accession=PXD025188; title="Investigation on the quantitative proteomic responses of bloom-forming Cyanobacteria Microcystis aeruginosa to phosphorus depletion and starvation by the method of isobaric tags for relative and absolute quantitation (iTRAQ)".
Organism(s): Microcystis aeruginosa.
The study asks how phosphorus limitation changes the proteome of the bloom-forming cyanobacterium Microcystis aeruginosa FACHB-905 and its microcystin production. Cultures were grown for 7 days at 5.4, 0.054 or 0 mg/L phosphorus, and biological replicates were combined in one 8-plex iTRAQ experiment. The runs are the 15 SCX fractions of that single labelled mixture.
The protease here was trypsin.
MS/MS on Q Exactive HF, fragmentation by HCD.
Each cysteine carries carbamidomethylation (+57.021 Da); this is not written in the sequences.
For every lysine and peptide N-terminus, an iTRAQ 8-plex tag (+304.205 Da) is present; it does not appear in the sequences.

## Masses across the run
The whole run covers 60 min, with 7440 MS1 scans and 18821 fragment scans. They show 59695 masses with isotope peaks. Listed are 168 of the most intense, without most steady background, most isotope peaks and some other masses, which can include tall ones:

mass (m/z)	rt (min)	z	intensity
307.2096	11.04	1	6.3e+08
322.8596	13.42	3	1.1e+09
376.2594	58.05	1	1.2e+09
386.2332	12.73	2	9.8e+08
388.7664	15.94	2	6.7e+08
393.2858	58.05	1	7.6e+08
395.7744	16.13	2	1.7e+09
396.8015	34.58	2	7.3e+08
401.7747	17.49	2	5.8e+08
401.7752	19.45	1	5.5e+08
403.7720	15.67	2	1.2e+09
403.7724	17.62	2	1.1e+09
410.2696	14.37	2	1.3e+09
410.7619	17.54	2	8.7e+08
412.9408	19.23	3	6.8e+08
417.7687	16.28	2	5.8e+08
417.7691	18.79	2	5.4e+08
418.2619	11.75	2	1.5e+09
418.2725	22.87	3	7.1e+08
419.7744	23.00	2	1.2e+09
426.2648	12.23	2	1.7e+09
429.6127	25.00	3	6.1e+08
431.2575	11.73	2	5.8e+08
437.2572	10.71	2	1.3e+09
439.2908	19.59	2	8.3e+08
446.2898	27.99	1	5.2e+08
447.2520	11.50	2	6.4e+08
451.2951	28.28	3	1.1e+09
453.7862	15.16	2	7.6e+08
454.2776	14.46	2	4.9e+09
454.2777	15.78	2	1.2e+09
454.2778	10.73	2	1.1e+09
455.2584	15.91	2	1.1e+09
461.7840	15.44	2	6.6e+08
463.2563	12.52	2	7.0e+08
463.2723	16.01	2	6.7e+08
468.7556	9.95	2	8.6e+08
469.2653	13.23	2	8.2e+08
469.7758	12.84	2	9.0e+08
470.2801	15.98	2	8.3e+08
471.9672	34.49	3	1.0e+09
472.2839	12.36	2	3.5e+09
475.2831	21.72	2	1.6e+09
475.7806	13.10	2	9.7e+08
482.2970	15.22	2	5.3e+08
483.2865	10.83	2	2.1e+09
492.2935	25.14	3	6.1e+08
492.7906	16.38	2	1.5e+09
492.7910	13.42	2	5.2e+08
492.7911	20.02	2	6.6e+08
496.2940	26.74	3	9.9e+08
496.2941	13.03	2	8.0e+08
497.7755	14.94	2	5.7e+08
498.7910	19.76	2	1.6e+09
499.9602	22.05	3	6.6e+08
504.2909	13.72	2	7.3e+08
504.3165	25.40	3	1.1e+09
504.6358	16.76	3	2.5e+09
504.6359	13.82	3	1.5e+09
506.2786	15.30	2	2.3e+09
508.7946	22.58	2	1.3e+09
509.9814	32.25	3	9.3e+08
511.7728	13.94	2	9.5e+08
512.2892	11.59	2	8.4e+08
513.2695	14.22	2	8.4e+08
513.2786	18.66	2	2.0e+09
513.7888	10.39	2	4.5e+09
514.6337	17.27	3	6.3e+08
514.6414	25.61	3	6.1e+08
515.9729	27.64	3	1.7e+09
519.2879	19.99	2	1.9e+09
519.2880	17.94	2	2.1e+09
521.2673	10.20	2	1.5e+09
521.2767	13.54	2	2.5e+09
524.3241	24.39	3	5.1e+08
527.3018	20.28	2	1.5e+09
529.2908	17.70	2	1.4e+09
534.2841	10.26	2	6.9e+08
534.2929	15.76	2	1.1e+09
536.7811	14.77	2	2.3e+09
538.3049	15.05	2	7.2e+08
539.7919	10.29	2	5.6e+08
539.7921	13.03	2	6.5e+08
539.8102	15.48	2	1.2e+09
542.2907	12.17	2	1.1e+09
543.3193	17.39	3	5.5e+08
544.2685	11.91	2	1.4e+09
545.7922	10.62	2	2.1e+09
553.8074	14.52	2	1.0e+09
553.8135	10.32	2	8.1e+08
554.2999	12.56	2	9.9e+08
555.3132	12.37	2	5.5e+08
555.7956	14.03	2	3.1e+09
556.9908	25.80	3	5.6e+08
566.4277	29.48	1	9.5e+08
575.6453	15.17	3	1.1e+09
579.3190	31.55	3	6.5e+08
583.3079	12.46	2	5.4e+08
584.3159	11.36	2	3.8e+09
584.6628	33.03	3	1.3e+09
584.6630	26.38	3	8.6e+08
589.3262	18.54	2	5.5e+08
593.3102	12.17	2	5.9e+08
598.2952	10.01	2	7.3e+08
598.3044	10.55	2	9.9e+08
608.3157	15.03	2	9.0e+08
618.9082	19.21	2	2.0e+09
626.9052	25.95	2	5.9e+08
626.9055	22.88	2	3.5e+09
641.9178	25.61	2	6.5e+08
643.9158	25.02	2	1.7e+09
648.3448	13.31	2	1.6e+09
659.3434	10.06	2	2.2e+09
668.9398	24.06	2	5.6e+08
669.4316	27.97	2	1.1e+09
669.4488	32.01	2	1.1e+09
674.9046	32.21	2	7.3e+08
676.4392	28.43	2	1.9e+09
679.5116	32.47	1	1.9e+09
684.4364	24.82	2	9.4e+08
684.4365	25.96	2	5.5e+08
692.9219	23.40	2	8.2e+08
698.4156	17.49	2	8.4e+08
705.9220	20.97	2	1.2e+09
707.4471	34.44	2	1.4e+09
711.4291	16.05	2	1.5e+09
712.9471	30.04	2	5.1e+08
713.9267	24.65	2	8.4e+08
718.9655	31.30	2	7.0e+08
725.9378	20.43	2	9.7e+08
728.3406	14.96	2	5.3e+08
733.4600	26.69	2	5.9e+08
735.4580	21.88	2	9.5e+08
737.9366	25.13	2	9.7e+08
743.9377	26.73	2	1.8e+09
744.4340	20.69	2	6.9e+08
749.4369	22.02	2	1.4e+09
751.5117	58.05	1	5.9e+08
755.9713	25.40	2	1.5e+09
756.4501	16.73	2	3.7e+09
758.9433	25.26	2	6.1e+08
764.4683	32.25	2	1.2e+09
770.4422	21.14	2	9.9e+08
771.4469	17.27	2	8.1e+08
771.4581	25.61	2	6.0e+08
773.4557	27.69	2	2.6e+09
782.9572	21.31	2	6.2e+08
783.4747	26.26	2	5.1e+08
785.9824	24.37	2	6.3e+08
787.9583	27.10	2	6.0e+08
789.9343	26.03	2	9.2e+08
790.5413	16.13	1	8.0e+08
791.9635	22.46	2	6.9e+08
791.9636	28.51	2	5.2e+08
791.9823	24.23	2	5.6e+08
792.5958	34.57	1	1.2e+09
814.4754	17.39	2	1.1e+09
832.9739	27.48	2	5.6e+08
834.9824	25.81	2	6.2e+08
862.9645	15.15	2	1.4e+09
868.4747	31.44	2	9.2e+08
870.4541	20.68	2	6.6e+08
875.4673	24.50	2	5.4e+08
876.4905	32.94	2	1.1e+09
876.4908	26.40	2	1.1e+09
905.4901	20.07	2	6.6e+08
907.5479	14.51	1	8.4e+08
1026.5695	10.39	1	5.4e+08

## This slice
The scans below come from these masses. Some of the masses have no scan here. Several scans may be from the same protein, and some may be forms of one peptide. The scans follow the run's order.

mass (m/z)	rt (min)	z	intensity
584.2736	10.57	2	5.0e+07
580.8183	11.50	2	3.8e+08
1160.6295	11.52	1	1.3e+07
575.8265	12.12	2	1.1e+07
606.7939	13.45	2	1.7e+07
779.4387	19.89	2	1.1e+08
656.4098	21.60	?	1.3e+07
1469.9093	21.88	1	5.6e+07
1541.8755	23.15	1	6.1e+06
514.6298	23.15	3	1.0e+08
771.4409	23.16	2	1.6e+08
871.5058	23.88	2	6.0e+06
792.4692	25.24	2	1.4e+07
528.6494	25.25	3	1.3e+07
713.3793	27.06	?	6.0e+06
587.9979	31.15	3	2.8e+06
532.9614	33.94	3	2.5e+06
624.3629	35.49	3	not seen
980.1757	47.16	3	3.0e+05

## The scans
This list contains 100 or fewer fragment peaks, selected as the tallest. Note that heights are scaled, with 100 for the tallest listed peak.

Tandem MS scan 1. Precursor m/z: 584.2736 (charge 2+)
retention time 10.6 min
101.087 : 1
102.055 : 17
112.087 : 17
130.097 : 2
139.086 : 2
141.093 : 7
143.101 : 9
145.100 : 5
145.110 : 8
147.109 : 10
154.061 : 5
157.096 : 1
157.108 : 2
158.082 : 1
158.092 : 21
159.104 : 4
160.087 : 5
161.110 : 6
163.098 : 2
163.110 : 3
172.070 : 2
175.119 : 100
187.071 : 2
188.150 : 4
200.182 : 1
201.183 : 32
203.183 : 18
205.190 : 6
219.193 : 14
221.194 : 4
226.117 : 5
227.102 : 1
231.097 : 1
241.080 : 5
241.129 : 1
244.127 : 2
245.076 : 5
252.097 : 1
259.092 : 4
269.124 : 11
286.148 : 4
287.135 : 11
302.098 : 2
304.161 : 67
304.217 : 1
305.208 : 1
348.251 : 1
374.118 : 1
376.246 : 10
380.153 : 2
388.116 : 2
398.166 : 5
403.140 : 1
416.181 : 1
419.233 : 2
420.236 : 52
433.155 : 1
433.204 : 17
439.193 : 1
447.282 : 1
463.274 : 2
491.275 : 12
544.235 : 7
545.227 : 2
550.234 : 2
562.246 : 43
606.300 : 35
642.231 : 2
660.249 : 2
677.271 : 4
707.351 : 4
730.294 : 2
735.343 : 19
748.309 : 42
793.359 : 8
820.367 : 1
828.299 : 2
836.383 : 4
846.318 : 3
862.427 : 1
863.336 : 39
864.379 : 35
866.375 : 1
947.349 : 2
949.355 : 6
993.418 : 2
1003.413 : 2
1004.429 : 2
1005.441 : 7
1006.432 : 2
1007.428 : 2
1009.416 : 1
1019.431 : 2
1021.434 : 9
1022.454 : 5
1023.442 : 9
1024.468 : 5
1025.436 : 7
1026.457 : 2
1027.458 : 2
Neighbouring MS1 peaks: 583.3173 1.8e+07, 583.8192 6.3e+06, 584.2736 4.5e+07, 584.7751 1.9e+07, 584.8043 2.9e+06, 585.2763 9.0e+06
Ranking:
* DADEEER	99%
Labelled peaks:
102.06  imm(E)
112.09  imm(R-NH3)
157.11  y1-H2O
158.09  y1-NH3
175.12  y1
187.07  int AD
231.10  int EE-CO
241.08  int EE-H2O
245.08  int DE
259.09  int EE
286.15  y2-H2O
287.14  y2-NH3
304.16  y2
374.12  int DEE
416.18  y3-NH3
420.24  b1
433.20  y3
463.27  a2
491.28  b2
544.24  y4-H2O
545.23  y4-NH3
562.25  y4
606.30  b3
660.25  y5-NH3
677.27  y5
707.35  a4
730.29  y6-H2O
735.34  b4
748.31  y6
864.38  b5
993.42  b6

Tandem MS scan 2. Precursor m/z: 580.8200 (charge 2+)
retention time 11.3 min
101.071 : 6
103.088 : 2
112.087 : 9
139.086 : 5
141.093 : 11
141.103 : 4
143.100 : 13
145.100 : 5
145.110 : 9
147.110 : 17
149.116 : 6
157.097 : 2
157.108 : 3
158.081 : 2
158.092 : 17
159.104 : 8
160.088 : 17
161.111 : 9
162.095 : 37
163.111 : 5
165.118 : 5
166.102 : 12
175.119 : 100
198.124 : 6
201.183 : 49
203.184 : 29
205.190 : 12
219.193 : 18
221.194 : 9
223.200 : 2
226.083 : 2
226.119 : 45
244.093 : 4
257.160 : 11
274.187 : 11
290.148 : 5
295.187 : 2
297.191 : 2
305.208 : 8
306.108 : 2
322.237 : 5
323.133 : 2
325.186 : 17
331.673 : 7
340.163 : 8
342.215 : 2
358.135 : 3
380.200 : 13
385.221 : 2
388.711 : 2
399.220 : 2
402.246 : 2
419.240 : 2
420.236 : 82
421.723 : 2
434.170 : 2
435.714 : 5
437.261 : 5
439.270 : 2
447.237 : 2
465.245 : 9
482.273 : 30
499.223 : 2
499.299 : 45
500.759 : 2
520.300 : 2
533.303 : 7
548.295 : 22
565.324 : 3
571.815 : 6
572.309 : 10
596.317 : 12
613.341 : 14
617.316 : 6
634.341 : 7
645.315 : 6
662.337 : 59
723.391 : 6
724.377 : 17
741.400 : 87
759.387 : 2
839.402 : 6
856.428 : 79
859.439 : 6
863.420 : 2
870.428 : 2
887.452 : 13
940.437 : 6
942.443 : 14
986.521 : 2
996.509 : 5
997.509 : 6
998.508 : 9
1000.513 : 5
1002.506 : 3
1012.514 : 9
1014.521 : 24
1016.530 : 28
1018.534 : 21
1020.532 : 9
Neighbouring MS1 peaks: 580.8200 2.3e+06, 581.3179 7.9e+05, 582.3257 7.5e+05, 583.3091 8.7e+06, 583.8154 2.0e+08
Ranking:
* DQNPQVR	99%
Labelled peaks:
101.07  imm(Q)
112.09  imm(R-NH3)
157.11  y1-H2O
158.09  y1-NH3
175.12  y1
198.12  int PQ-CO
226.12  int PQ
257.16  y2-NH3
274.19  y2
325.19  int PQV
340.16  int QNP
385.22  y3-NH3
402.25  y3
420.24  b1
482.27  y4-NH3
499.30  y4
520.30  a2
548.30  b2
571.82  precursor-H2O++
572.31  precursor-NH3++
596.32  y5-NH3
613.34  y5
634.34  a3
645.32  b3-NH3
662.34  b3
724.38  y6-NH3
741.40  y6
759.39  b4
870.43  b5-NH3
887.45  b5
986.52  b6

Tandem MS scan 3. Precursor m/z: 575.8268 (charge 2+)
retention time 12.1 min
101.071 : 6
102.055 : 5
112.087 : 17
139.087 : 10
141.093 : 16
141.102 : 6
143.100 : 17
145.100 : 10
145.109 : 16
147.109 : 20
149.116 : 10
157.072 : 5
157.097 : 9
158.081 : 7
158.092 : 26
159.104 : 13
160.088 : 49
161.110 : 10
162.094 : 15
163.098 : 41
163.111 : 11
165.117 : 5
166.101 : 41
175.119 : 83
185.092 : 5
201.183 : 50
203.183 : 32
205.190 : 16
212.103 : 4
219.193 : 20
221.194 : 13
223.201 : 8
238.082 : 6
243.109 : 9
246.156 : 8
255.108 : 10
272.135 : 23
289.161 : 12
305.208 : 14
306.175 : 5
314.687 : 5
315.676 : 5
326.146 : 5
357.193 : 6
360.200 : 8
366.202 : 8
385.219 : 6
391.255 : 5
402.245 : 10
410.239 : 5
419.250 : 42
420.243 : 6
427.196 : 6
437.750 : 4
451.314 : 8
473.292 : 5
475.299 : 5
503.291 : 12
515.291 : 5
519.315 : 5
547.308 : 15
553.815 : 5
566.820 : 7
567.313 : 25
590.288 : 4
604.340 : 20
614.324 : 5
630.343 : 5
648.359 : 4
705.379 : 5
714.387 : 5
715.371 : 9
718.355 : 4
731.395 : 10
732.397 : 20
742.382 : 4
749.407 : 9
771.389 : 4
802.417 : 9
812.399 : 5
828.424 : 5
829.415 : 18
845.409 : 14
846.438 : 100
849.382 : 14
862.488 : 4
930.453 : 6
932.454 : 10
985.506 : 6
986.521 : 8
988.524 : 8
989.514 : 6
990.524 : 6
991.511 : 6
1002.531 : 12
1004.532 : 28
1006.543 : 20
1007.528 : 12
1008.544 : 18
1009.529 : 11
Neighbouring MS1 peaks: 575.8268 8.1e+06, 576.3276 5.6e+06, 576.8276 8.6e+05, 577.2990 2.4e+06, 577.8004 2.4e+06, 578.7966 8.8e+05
Ranking:
* NQTTLNR	99%
Labelled peaks:
101.07  imm(Q)
112.09  imm(R-NH3)
158.09  y1-NH3
175.12  y1
272.14  y2-NH3
289.16  y2
385.22  y3-NH3
391.26  a1
402.25  y3
419.25  b1
503.29  y4
519.32  a2
547.31  b2
566.82  precursor-H2O++
567.31  precursor-NH3++
604.34  y5
630.34  b3-H2O
648.36  b3
714.39  y6-H2O
715.37  y6-NH3
731.40  b4-H2O
732.40  y6
749.41  b4
862.49  b5

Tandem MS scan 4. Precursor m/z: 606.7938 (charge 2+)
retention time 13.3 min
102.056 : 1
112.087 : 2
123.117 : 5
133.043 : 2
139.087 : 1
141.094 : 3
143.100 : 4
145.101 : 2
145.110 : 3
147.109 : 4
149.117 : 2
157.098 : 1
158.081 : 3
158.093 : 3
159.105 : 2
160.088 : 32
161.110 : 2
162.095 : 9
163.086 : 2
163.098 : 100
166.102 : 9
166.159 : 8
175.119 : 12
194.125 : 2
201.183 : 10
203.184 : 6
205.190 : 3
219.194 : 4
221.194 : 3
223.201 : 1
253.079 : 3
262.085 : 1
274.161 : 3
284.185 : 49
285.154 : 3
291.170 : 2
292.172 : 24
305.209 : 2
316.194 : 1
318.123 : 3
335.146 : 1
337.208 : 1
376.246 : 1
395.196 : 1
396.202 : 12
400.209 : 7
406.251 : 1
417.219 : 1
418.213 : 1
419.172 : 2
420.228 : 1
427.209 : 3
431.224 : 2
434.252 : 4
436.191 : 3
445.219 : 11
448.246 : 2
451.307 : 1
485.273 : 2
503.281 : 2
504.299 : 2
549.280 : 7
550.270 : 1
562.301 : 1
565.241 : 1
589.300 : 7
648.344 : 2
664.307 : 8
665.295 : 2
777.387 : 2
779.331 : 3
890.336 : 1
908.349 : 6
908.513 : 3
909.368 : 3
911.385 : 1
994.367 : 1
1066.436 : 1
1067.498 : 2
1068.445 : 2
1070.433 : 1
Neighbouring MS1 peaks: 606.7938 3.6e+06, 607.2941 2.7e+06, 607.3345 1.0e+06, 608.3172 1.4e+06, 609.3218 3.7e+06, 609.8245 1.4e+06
Ranking:
* EDVETCR	85%
Labelled peaks:
102.06  imm(E)
112.09  imm(R-NH3)
133.04  imm(C(cam))
158.09  y1-NH3
175.12  y1
305.21  tag ion
318.12  y2-NH3
335.15  y2
406.25  a1
419.17  y3-NH3
434.25  b1
436.19  y3
549.28  b2
565.24  y4
648.34  b3
664.31  y5
777.39  b4
779.33  y6

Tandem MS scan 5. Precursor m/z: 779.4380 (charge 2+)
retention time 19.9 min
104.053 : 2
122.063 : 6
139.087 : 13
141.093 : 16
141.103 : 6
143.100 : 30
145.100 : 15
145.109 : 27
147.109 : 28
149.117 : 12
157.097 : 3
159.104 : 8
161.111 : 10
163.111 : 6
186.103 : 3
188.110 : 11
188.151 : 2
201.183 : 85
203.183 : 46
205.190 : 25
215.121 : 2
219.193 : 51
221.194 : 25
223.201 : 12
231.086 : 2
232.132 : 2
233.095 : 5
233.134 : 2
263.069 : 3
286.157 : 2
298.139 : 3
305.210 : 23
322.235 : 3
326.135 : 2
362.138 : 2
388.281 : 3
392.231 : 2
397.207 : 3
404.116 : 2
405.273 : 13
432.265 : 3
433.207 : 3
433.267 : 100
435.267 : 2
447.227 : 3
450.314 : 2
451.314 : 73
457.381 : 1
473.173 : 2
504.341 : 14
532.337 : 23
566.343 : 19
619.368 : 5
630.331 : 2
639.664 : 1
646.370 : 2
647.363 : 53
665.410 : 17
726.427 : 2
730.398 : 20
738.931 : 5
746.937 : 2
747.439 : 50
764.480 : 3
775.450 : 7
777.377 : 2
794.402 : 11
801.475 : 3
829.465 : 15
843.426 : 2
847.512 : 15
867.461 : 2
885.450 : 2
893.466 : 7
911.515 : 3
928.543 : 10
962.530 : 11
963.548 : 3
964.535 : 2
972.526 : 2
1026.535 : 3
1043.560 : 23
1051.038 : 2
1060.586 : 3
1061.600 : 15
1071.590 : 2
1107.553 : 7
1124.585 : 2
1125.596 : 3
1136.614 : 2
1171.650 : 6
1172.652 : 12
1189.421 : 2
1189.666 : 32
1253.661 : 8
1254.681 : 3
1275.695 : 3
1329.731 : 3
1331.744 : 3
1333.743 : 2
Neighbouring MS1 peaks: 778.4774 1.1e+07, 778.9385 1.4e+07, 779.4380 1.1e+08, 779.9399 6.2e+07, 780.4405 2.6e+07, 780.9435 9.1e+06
Ranking:
* QVDM[Oxidation]VVDK	99%
Labelled peaks:
104.05  imm(M)
305.21  tag ion
362.14  int VDM[Oxidation]
405.27  a1
433.27  b1
451.31  y1
504.34  a2
532.34  b2
566.34  y2
619.37  a3
630.33  b3-NH3
647.36  b3
665.41  y3
730.40  b4-CH4SO
747.44  y4-NH3
764.48  y4
777.38  b4-NH3
794.40  b4
829.47  b5-CH4SO
847.51  y5-CH4SO
893.47  b5
911.52  y5
1026.54  y6
1043.56  b7-CH4SO
1107.55  b7
1125.60  y7

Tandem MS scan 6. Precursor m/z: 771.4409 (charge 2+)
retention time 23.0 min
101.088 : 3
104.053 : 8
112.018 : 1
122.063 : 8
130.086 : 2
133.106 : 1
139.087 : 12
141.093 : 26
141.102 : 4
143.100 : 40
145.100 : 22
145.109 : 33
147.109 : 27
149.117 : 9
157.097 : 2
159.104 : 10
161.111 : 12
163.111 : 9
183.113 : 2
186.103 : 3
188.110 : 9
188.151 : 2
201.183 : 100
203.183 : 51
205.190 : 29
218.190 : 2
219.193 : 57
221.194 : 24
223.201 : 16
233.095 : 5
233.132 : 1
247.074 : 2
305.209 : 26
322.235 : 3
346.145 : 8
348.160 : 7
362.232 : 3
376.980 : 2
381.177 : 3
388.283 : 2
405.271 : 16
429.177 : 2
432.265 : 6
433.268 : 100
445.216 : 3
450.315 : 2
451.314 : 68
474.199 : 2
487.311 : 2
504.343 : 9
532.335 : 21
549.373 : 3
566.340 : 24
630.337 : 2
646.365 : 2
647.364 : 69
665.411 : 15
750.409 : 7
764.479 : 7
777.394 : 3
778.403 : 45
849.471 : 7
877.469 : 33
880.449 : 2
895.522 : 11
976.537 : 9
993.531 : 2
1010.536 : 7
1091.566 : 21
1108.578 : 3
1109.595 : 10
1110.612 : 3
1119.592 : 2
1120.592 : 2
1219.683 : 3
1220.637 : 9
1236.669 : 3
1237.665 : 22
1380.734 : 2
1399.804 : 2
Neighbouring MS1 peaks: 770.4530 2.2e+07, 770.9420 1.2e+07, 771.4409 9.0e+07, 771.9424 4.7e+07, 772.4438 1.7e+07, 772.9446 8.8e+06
Compared with scan 5, the neutral mass is about 15.99 Da lighter. Recurring here: that scan's b1, b2, b3, y1, y2, y3 and y4. Moved by the same mass: that scan's b4 to 778.40, b5 to 877.47, b7 to 1091.57, y5 to 895.52, y6 to 1010.54.
Ranking:
* QVDMVVDK	99%
Labelled peaks:
104.05  imm(M)
247.07  int DM
305.21  tag ion
405.27  a1
433.27  b1
451.31  y1
504.34  a2
532.34  b2
566.34  y2
630.34  b3-NH3
647.36  b3
665.41  y3
750.41  a4
764.48  y4
778.40  b4
849.47  a5
877.47  b5
895.52  y5
976.54  b6
993.53  y6-NH3
1010.54  y6
1091.57  b7
1109.60  y7

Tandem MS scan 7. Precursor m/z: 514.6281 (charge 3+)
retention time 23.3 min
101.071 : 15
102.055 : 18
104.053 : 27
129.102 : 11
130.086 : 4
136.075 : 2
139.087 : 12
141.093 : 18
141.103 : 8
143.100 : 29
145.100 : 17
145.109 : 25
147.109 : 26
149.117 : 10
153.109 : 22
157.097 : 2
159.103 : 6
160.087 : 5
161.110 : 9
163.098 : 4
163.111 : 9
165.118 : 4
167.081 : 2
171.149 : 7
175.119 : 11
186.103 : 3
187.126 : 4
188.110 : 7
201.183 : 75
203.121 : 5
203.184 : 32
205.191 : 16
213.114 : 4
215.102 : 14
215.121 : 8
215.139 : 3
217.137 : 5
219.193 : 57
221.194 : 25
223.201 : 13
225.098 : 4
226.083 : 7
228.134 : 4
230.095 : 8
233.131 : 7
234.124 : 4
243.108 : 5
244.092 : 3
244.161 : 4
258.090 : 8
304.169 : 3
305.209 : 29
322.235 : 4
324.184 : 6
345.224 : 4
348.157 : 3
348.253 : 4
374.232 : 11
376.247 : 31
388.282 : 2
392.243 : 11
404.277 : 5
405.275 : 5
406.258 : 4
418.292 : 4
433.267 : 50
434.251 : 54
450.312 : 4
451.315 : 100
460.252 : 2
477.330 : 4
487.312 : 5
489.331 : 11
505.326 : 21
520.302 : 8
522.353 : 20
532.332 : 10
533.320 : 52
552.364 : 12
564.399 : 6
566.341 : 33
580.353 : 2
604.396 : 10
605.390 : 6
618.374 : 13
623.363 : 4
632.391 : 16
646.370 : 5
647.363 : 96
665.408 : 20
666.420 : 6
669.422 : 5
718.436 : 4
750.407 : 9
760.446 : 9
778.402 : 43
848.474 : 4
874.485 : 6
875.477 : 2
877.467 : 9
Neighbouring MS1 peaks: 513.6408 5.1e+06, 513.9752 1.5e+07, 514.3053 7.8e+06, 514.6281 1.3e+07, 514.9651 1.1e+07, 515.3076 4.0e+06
The same neutral mass as scan 6, in a different charge state and at about the same time. The peaks in common include that scan's b1, b2, b3, b4, b5, y1, y2 and y3.
Ranking:
* QVDMVVDK	99%
Labelled peaks:
101.07  imm(Q)
104.05  imm(M)
305.21  tag ion
374.23  y4-NH3++
405.28  a1
433.27  b1
451.32  y1
532.33  b2
566.34  y2
647.36  b3
665.41  y3
750.41  a4
778.40  b4
877.47  b5

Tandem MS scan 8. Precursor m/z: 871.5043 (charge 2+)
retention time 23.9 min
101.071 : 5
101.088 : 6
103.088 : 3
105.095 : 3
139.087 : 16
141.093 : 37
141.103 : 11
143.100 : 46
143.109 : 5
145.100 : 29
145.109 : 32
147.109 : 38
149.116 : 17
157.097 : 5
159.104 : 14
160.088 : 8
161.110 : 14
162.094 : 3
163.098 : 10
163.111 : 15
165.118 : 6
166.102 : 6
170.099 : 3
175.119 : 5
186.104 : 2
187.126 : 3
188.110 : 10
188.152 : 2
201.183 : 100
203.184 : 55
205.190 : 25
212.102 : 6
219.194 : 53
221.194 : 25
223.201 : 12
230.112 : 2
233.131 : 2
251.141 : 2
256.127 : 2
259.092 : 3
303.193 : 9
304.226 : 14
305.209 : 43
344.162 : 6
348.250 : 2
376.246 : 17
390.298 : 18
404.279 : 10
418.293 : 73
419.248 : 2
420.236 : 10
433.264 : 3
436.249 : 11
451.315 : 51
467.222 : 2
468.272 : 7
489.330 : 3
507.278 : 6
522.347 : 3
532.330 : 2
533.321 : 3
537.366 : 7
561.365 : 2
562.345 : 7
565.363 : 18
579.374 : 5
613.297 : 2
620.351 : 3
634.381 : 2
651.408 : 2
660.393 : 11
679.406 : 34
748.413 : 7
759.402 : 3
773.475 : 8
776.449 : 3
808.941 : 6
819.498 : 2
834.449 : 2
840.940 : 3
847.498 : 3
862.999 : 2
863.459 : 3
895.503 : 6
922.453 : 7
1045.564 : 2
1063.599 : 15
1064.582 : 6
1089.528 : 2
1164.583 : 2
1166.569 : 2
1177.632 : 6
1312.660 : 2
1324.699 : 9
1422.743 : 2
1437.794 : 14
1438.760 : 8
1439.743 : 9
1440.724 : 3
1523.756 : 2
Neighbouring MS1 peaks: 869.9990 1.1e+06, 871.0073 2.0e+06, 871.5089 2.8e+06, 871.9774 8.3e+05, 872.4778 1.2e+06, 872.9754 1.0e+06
Ranking:
* IFNPASQTQK	85%
Labelled peaks:
101.07  imm(Q)
256.13  int PAS
305.21  tag ion
390.30  a1
418.29  b1
451.32  y1
537.37  a2
561.37  y2-H2O
562.35  y2-NH3
565.36  b2
579.37  y2
651.41  a3
679.41  b3
776.45  b4
819.50  a5
847.50  b5
863.00  precursor-NH3++
895.50  y5
1045.56  b7-NH3
1063.60  y7
1177.63  y8
1324.70  y9

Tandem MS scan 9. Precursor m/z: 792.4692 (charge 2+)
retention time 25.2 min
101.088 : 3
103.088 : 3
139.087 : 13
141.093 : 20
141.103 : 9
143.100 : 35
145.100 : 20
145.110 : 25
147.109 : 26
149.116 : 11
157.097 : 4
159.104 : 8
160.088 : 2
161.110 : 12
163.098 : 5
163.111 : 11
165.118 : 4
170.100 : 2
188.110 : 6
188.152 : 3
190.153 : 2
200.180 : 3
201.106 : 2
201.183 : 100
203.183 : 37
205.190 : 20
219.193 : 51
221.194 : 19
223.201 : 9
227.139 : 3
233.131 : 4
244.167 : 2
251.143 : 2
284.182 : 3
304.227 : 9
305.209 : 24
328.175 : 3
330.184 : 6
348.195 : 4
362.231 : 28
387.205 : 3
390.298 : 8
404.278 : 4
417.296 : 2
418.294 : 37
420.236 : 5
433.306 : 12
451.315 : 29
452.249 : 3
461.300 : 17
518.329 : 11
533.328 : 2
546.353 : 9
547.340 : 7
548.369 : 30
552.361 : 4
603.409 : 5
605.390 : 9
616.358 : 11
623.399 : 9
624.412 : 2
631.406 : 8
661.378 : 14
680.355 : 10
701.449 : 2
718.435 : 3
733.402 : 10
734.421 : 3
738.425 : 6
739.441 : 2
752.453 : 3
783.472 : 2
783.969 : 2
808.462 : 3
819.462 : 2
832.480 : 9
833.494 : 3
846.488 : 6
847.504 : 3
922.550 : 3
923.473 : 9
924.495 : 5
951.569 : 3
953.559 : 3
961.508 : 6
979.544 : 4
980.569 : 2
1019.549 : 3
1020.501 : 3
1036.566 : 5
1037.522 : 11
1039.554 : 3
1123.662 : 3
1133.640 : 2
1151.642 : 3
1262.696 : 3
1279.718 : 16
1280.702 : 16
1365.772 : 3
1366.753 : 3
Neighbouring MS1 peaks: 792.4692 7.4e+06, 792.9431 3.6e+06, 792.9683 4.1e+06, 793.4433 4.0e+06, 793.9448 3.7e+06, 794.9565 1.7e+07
Ranking:
* GVGLSNFGPK	99%
Labelled peaks:
305.21  tag ion
362.23  b1
433.31  a2
451.32  y1
461.30  b2
518.33  b3
548.37  y2
603.41  a4
605.39  y3
631.41  b4
718.44  b5
752.45  y4
783.47  precursor-H2O++
783.97  precursor-H2O++ M+1
832.48  b6
979.54  b7
1019.55  b8-NH3
1036.57  b8

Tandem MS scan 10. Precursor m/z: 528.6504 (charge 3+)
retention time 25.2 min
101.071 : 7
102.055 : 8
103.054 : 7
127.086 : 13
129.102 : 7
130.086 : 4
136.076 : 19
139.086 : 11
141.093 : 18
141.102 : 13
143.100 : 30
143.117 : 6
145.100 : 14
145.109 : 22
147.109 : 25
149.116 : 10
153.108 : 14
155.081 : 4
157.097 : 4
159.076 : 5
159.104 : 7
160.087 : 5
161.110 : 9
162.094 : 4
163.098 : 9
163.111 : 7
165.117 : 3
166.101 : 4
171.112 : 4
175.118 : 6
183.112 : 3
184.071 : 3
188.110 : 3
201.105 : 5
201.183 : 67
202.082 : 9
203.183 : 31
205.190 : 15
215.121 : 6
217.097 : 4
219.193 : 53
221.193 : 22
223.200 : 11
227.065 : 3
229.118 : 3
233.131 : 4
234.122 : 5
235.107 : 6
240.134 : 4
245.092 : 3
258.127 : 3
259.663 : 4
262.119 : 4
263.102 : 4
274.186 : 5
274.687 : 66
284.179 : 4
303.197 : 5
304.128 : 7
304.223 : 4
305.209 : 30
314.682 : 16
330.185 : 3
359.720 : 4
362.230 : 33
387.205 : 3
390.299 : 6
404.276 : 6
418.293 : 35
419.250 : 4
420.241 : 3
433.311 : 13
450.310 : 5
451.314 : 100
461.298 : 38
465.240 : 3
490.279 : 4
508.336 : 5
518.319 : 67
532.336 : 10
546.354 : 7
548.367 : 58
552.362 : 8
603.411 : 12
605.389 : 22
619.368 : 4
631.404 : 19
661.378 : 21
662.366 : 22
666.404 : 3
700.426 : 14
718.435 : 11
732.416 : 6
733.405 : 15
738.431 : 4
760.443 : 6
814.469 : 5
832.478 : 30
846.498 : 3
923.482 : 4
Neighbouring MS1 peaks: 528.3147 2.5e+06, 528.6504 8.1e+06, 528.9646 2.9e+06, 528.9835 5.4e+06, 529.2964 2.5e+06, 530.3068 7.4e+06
Same neutral mass as scan 9, in a different charge state and at about the same time. The peaks in common include that scan's b2, b3, b4, b5, b6, y1, y2 and y3.
Ranking:
* GVGLSNFGPK	99%
Labelled peaks:
274.69  y2++
303.20  y3++
305.21  tag ion
362.23  b1
451.31  y1
461.30  b2
518.32  b3
548.37  y2
603.41  a4
605.39  y3
631.40  b4
700.43  b5-H2O
718.44  b5
814.47  b6-H2O
832.48  b6

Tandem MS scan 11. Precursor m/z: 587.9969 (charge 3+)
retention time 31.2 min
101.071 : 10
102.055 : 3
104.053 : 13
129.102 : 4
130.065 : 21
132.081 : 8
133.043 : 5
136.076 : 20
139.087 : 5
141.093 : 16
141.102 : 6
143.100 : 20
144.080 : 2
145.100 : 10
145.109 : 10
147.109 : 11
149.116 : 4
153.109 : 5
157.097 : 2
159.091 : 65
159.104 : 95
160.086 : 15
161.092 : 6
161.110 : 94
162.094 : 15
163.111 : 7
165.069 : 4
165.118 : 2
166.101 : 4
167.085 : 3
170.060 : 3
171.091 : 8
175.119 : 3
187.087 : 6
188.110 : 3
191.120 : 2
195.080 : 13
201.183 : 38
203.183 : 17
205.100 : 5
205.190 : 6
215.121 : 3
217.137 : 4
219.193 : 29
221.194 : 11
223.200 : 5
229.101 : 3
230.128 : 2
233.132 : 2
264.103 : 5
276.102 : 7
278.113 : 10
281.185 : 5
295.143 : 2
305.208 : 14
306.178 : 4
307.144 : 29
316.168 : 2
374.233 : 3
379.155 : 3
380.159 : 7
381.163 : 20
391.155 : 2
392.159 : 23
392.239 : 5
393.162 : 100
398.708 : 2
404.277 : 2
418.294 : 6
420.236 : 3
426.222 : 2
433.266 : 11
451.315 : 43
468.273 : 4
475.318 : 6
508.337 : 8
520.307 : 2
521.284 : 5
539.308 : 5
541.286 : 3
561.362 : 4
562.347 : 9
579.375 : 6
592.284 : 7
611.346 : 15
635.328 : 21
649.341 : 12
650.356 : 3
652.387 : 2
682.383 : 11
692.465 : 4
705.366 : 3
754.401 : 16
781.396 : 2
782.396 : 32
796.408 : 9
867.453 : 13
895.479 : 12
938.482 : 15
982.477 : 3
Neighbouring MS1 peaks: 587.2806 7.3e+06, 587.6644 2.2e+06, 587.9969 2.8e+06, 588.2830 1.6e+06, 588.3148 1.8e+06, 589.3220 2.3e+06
Ranking:
* QSEFAAMIQK as its M+1 isotope	90%
Labelled peaks:
101.07  imm(Q)
102.06  imm(E)
104.05  imm(M)
305.21  tag ion
433.27  b1
451.32  y1
520.31  b2
561.36  y2-H2O
562.35  y2-NH3
579.38  y2
649.34  b3
692.47  y3
796.41  b4
867.45  b5
938.48  b6

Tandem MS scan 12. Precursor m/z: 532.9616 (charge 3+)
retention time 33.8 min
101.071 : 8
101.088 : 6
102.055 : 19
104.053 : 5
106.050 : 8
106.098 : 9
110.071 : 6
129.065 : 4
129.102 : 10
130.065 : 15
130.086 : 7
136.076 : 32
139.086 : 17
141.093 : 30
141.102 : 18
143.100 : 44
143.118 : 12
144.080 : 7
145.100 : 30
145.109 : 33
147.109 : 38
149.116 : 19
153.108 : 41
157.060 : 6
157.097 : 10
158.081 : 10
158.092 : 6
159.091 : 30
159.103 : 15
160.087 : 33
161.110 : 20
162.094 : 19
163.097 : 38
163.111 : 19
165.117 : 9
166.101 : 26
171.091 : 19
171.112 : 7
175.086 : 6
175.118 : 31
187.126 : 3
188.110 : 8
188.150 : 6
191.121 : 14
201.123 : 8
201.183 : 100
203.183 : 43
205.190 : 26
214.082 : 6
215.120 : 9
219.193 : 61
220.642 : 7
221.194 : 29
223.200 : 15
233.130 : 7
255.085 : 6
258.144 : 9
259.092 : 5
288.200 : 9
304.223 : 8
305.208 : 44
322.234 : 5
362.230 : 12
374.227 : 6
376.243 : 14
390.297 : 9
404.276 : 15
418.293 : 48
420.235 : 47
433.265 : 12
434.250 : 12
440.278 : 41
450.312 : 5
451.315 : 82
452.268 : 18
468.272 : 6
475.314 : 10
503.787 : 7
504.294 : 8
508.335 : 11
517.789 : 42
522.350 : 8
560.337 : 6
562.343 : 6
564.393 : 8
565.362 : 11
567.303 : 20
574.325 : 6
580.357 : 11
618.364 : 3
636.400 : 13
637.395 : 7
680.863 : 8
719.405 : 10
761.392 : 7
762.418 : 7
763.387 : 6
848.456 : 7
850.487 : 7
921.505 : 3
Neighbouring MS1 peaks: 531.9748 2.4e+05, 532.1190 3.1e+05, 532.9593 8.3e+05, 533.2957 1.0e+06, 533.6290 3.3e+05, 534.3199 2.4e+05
Ranking: unassigned

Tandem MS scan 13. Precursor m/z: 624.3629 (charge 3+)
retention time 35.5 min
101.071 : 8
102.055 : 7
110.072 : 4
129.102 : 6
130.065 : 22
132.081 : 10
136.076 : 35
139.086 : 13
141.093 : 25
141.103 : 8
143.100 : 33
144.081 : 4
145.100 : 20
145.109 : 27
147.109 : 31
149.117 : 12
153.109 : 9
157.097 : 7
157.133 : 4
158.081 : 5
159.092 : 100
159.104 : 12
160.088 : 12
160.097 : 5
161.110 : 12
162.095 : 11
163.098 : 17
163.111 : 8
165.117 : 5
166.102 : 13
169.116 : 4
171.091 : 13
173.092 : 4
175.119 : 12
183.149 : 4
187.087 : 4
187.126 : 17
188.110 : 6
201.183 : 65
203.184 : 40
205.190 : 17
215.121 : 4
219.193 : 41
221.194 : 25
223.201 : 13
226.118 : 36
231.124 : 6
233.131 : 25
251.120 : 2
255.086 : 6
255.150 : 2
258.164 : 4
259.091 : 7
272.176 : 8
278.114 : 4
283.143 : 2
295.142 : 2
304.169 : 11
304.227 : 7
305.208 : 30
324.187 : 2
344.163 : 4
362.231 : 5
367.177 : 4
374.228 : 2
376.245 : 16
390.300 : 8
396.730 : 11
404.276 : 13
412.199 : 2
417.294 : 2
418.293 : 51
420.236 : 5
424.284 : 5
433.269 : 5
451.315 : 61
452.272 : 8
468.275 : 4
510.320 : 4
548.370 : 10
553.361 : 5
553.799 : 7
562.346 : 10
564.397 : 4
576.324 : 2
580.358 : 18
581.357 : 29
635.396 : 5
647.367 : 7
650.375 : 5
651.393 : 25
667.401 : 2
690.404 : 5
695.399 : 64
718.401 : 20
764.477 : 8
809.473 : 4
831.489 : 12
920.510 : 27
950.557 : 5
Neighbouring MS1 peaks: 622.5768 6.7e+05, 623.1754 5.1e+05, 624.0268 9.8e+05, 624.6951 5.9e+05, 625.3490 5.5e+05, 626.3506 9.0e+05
Ranking:
* LYNPQWLAEK as its M+1 isotope	99%
Labelled peaks:
101.07  imm(Q)
102.06  imm(E)
136.08  imm(Y)
159.09  imm(W)
160.10  imm(W) M+1
374.23  y4-NH3++
390.30  a1
412.20  int PQW
418.29  b1
451.32  y1
553.36  a2
562.35  y2-H2O
580.36  y2
581.36  b2
651.39  y3
667.40  a3
695.40  b3
764.48  y4
920.51  b5
950.56  y5

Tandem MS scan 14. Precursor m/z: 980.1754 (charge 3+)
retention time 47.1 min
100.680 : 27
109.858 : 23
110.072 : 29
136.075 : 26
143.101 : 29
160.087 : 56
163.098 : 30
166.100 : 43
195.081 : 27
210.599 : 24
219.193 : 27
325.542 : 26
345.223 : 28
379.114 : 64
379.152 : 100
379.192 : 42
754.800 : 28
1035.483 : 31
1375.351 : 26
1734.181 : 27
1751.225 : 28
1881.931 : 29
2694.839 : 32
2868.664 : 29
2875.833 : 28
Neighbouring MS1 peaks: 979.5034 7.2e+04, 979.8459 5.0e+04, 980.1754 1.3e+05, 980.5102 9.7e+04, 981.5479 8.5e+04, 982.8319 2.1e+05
Ranking: not identified

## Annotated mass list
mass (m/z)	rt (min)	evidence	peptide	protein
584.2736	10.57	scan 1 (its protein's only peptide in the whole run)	DADEEER	BFN domain-containing protein (B0JLP2) (rests on one peptide)
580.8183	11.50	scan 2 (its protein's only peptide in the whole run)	DQNPQVR	cysM (rests on one peptide)
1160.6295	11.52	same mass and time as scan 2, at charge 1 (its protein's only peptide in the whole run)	DQNPQVR	cysM (rests on one peptide)
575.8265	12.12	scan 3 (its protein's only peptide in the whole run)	NQTTLNR	Uncharacterized protein (B0JMN8) (rests on one peptide)
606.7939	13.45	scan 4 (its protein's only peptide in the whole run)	EDVETCR	mtnA (rests on one peptide)
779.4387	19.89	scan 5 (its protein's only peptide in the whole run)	QVDM[Oxidation]VVDK	glnB (rests on one peptide)
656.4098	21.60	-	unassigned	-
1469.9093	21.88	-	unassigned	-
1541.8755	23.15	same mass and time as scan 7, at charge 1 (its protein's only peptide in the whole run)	QVDMVVDK	glnB (rests on one peptide)
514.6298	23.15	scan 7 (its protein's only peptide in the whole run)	QVDMVVDK	glnB (rests on one peptide)
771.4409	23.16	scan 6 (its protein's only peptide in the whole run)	QVDMVVDK	glnB (rests on one peptide)
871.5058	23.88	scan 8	IFNPASQTQK	phrA
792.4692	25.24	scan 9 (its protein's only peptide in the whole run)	GVGLSNFGPK	Aldo/keto reductase (B0JNX7) (rests on one peptide)
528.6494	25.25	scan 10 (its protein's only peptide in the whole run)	GVGLSNFGPK	Aldo/keto reductase (B0JNX7) (rests on one peptide)
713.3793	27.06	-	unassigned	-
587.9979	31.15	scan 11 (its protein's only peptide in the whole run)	QSEFAAMIQK as its M+1 isotope	HEAT domain protein repeat-containing protein (B0JQF5) (rests on one peptide)
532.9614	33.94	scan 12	unassigned	-
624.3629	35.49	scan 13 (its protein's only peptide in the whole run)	LYNPQWLAEK as its M+1 isotope	cysM (rests on one peptide)
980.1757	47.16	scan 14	unassigned	-

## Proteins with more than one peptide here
- Scans 2 and 13: 2 peptides of cysteine synthase (cysM, B0JSI1). These scans cover residues 194-200 and 310-319 of its 322 residues.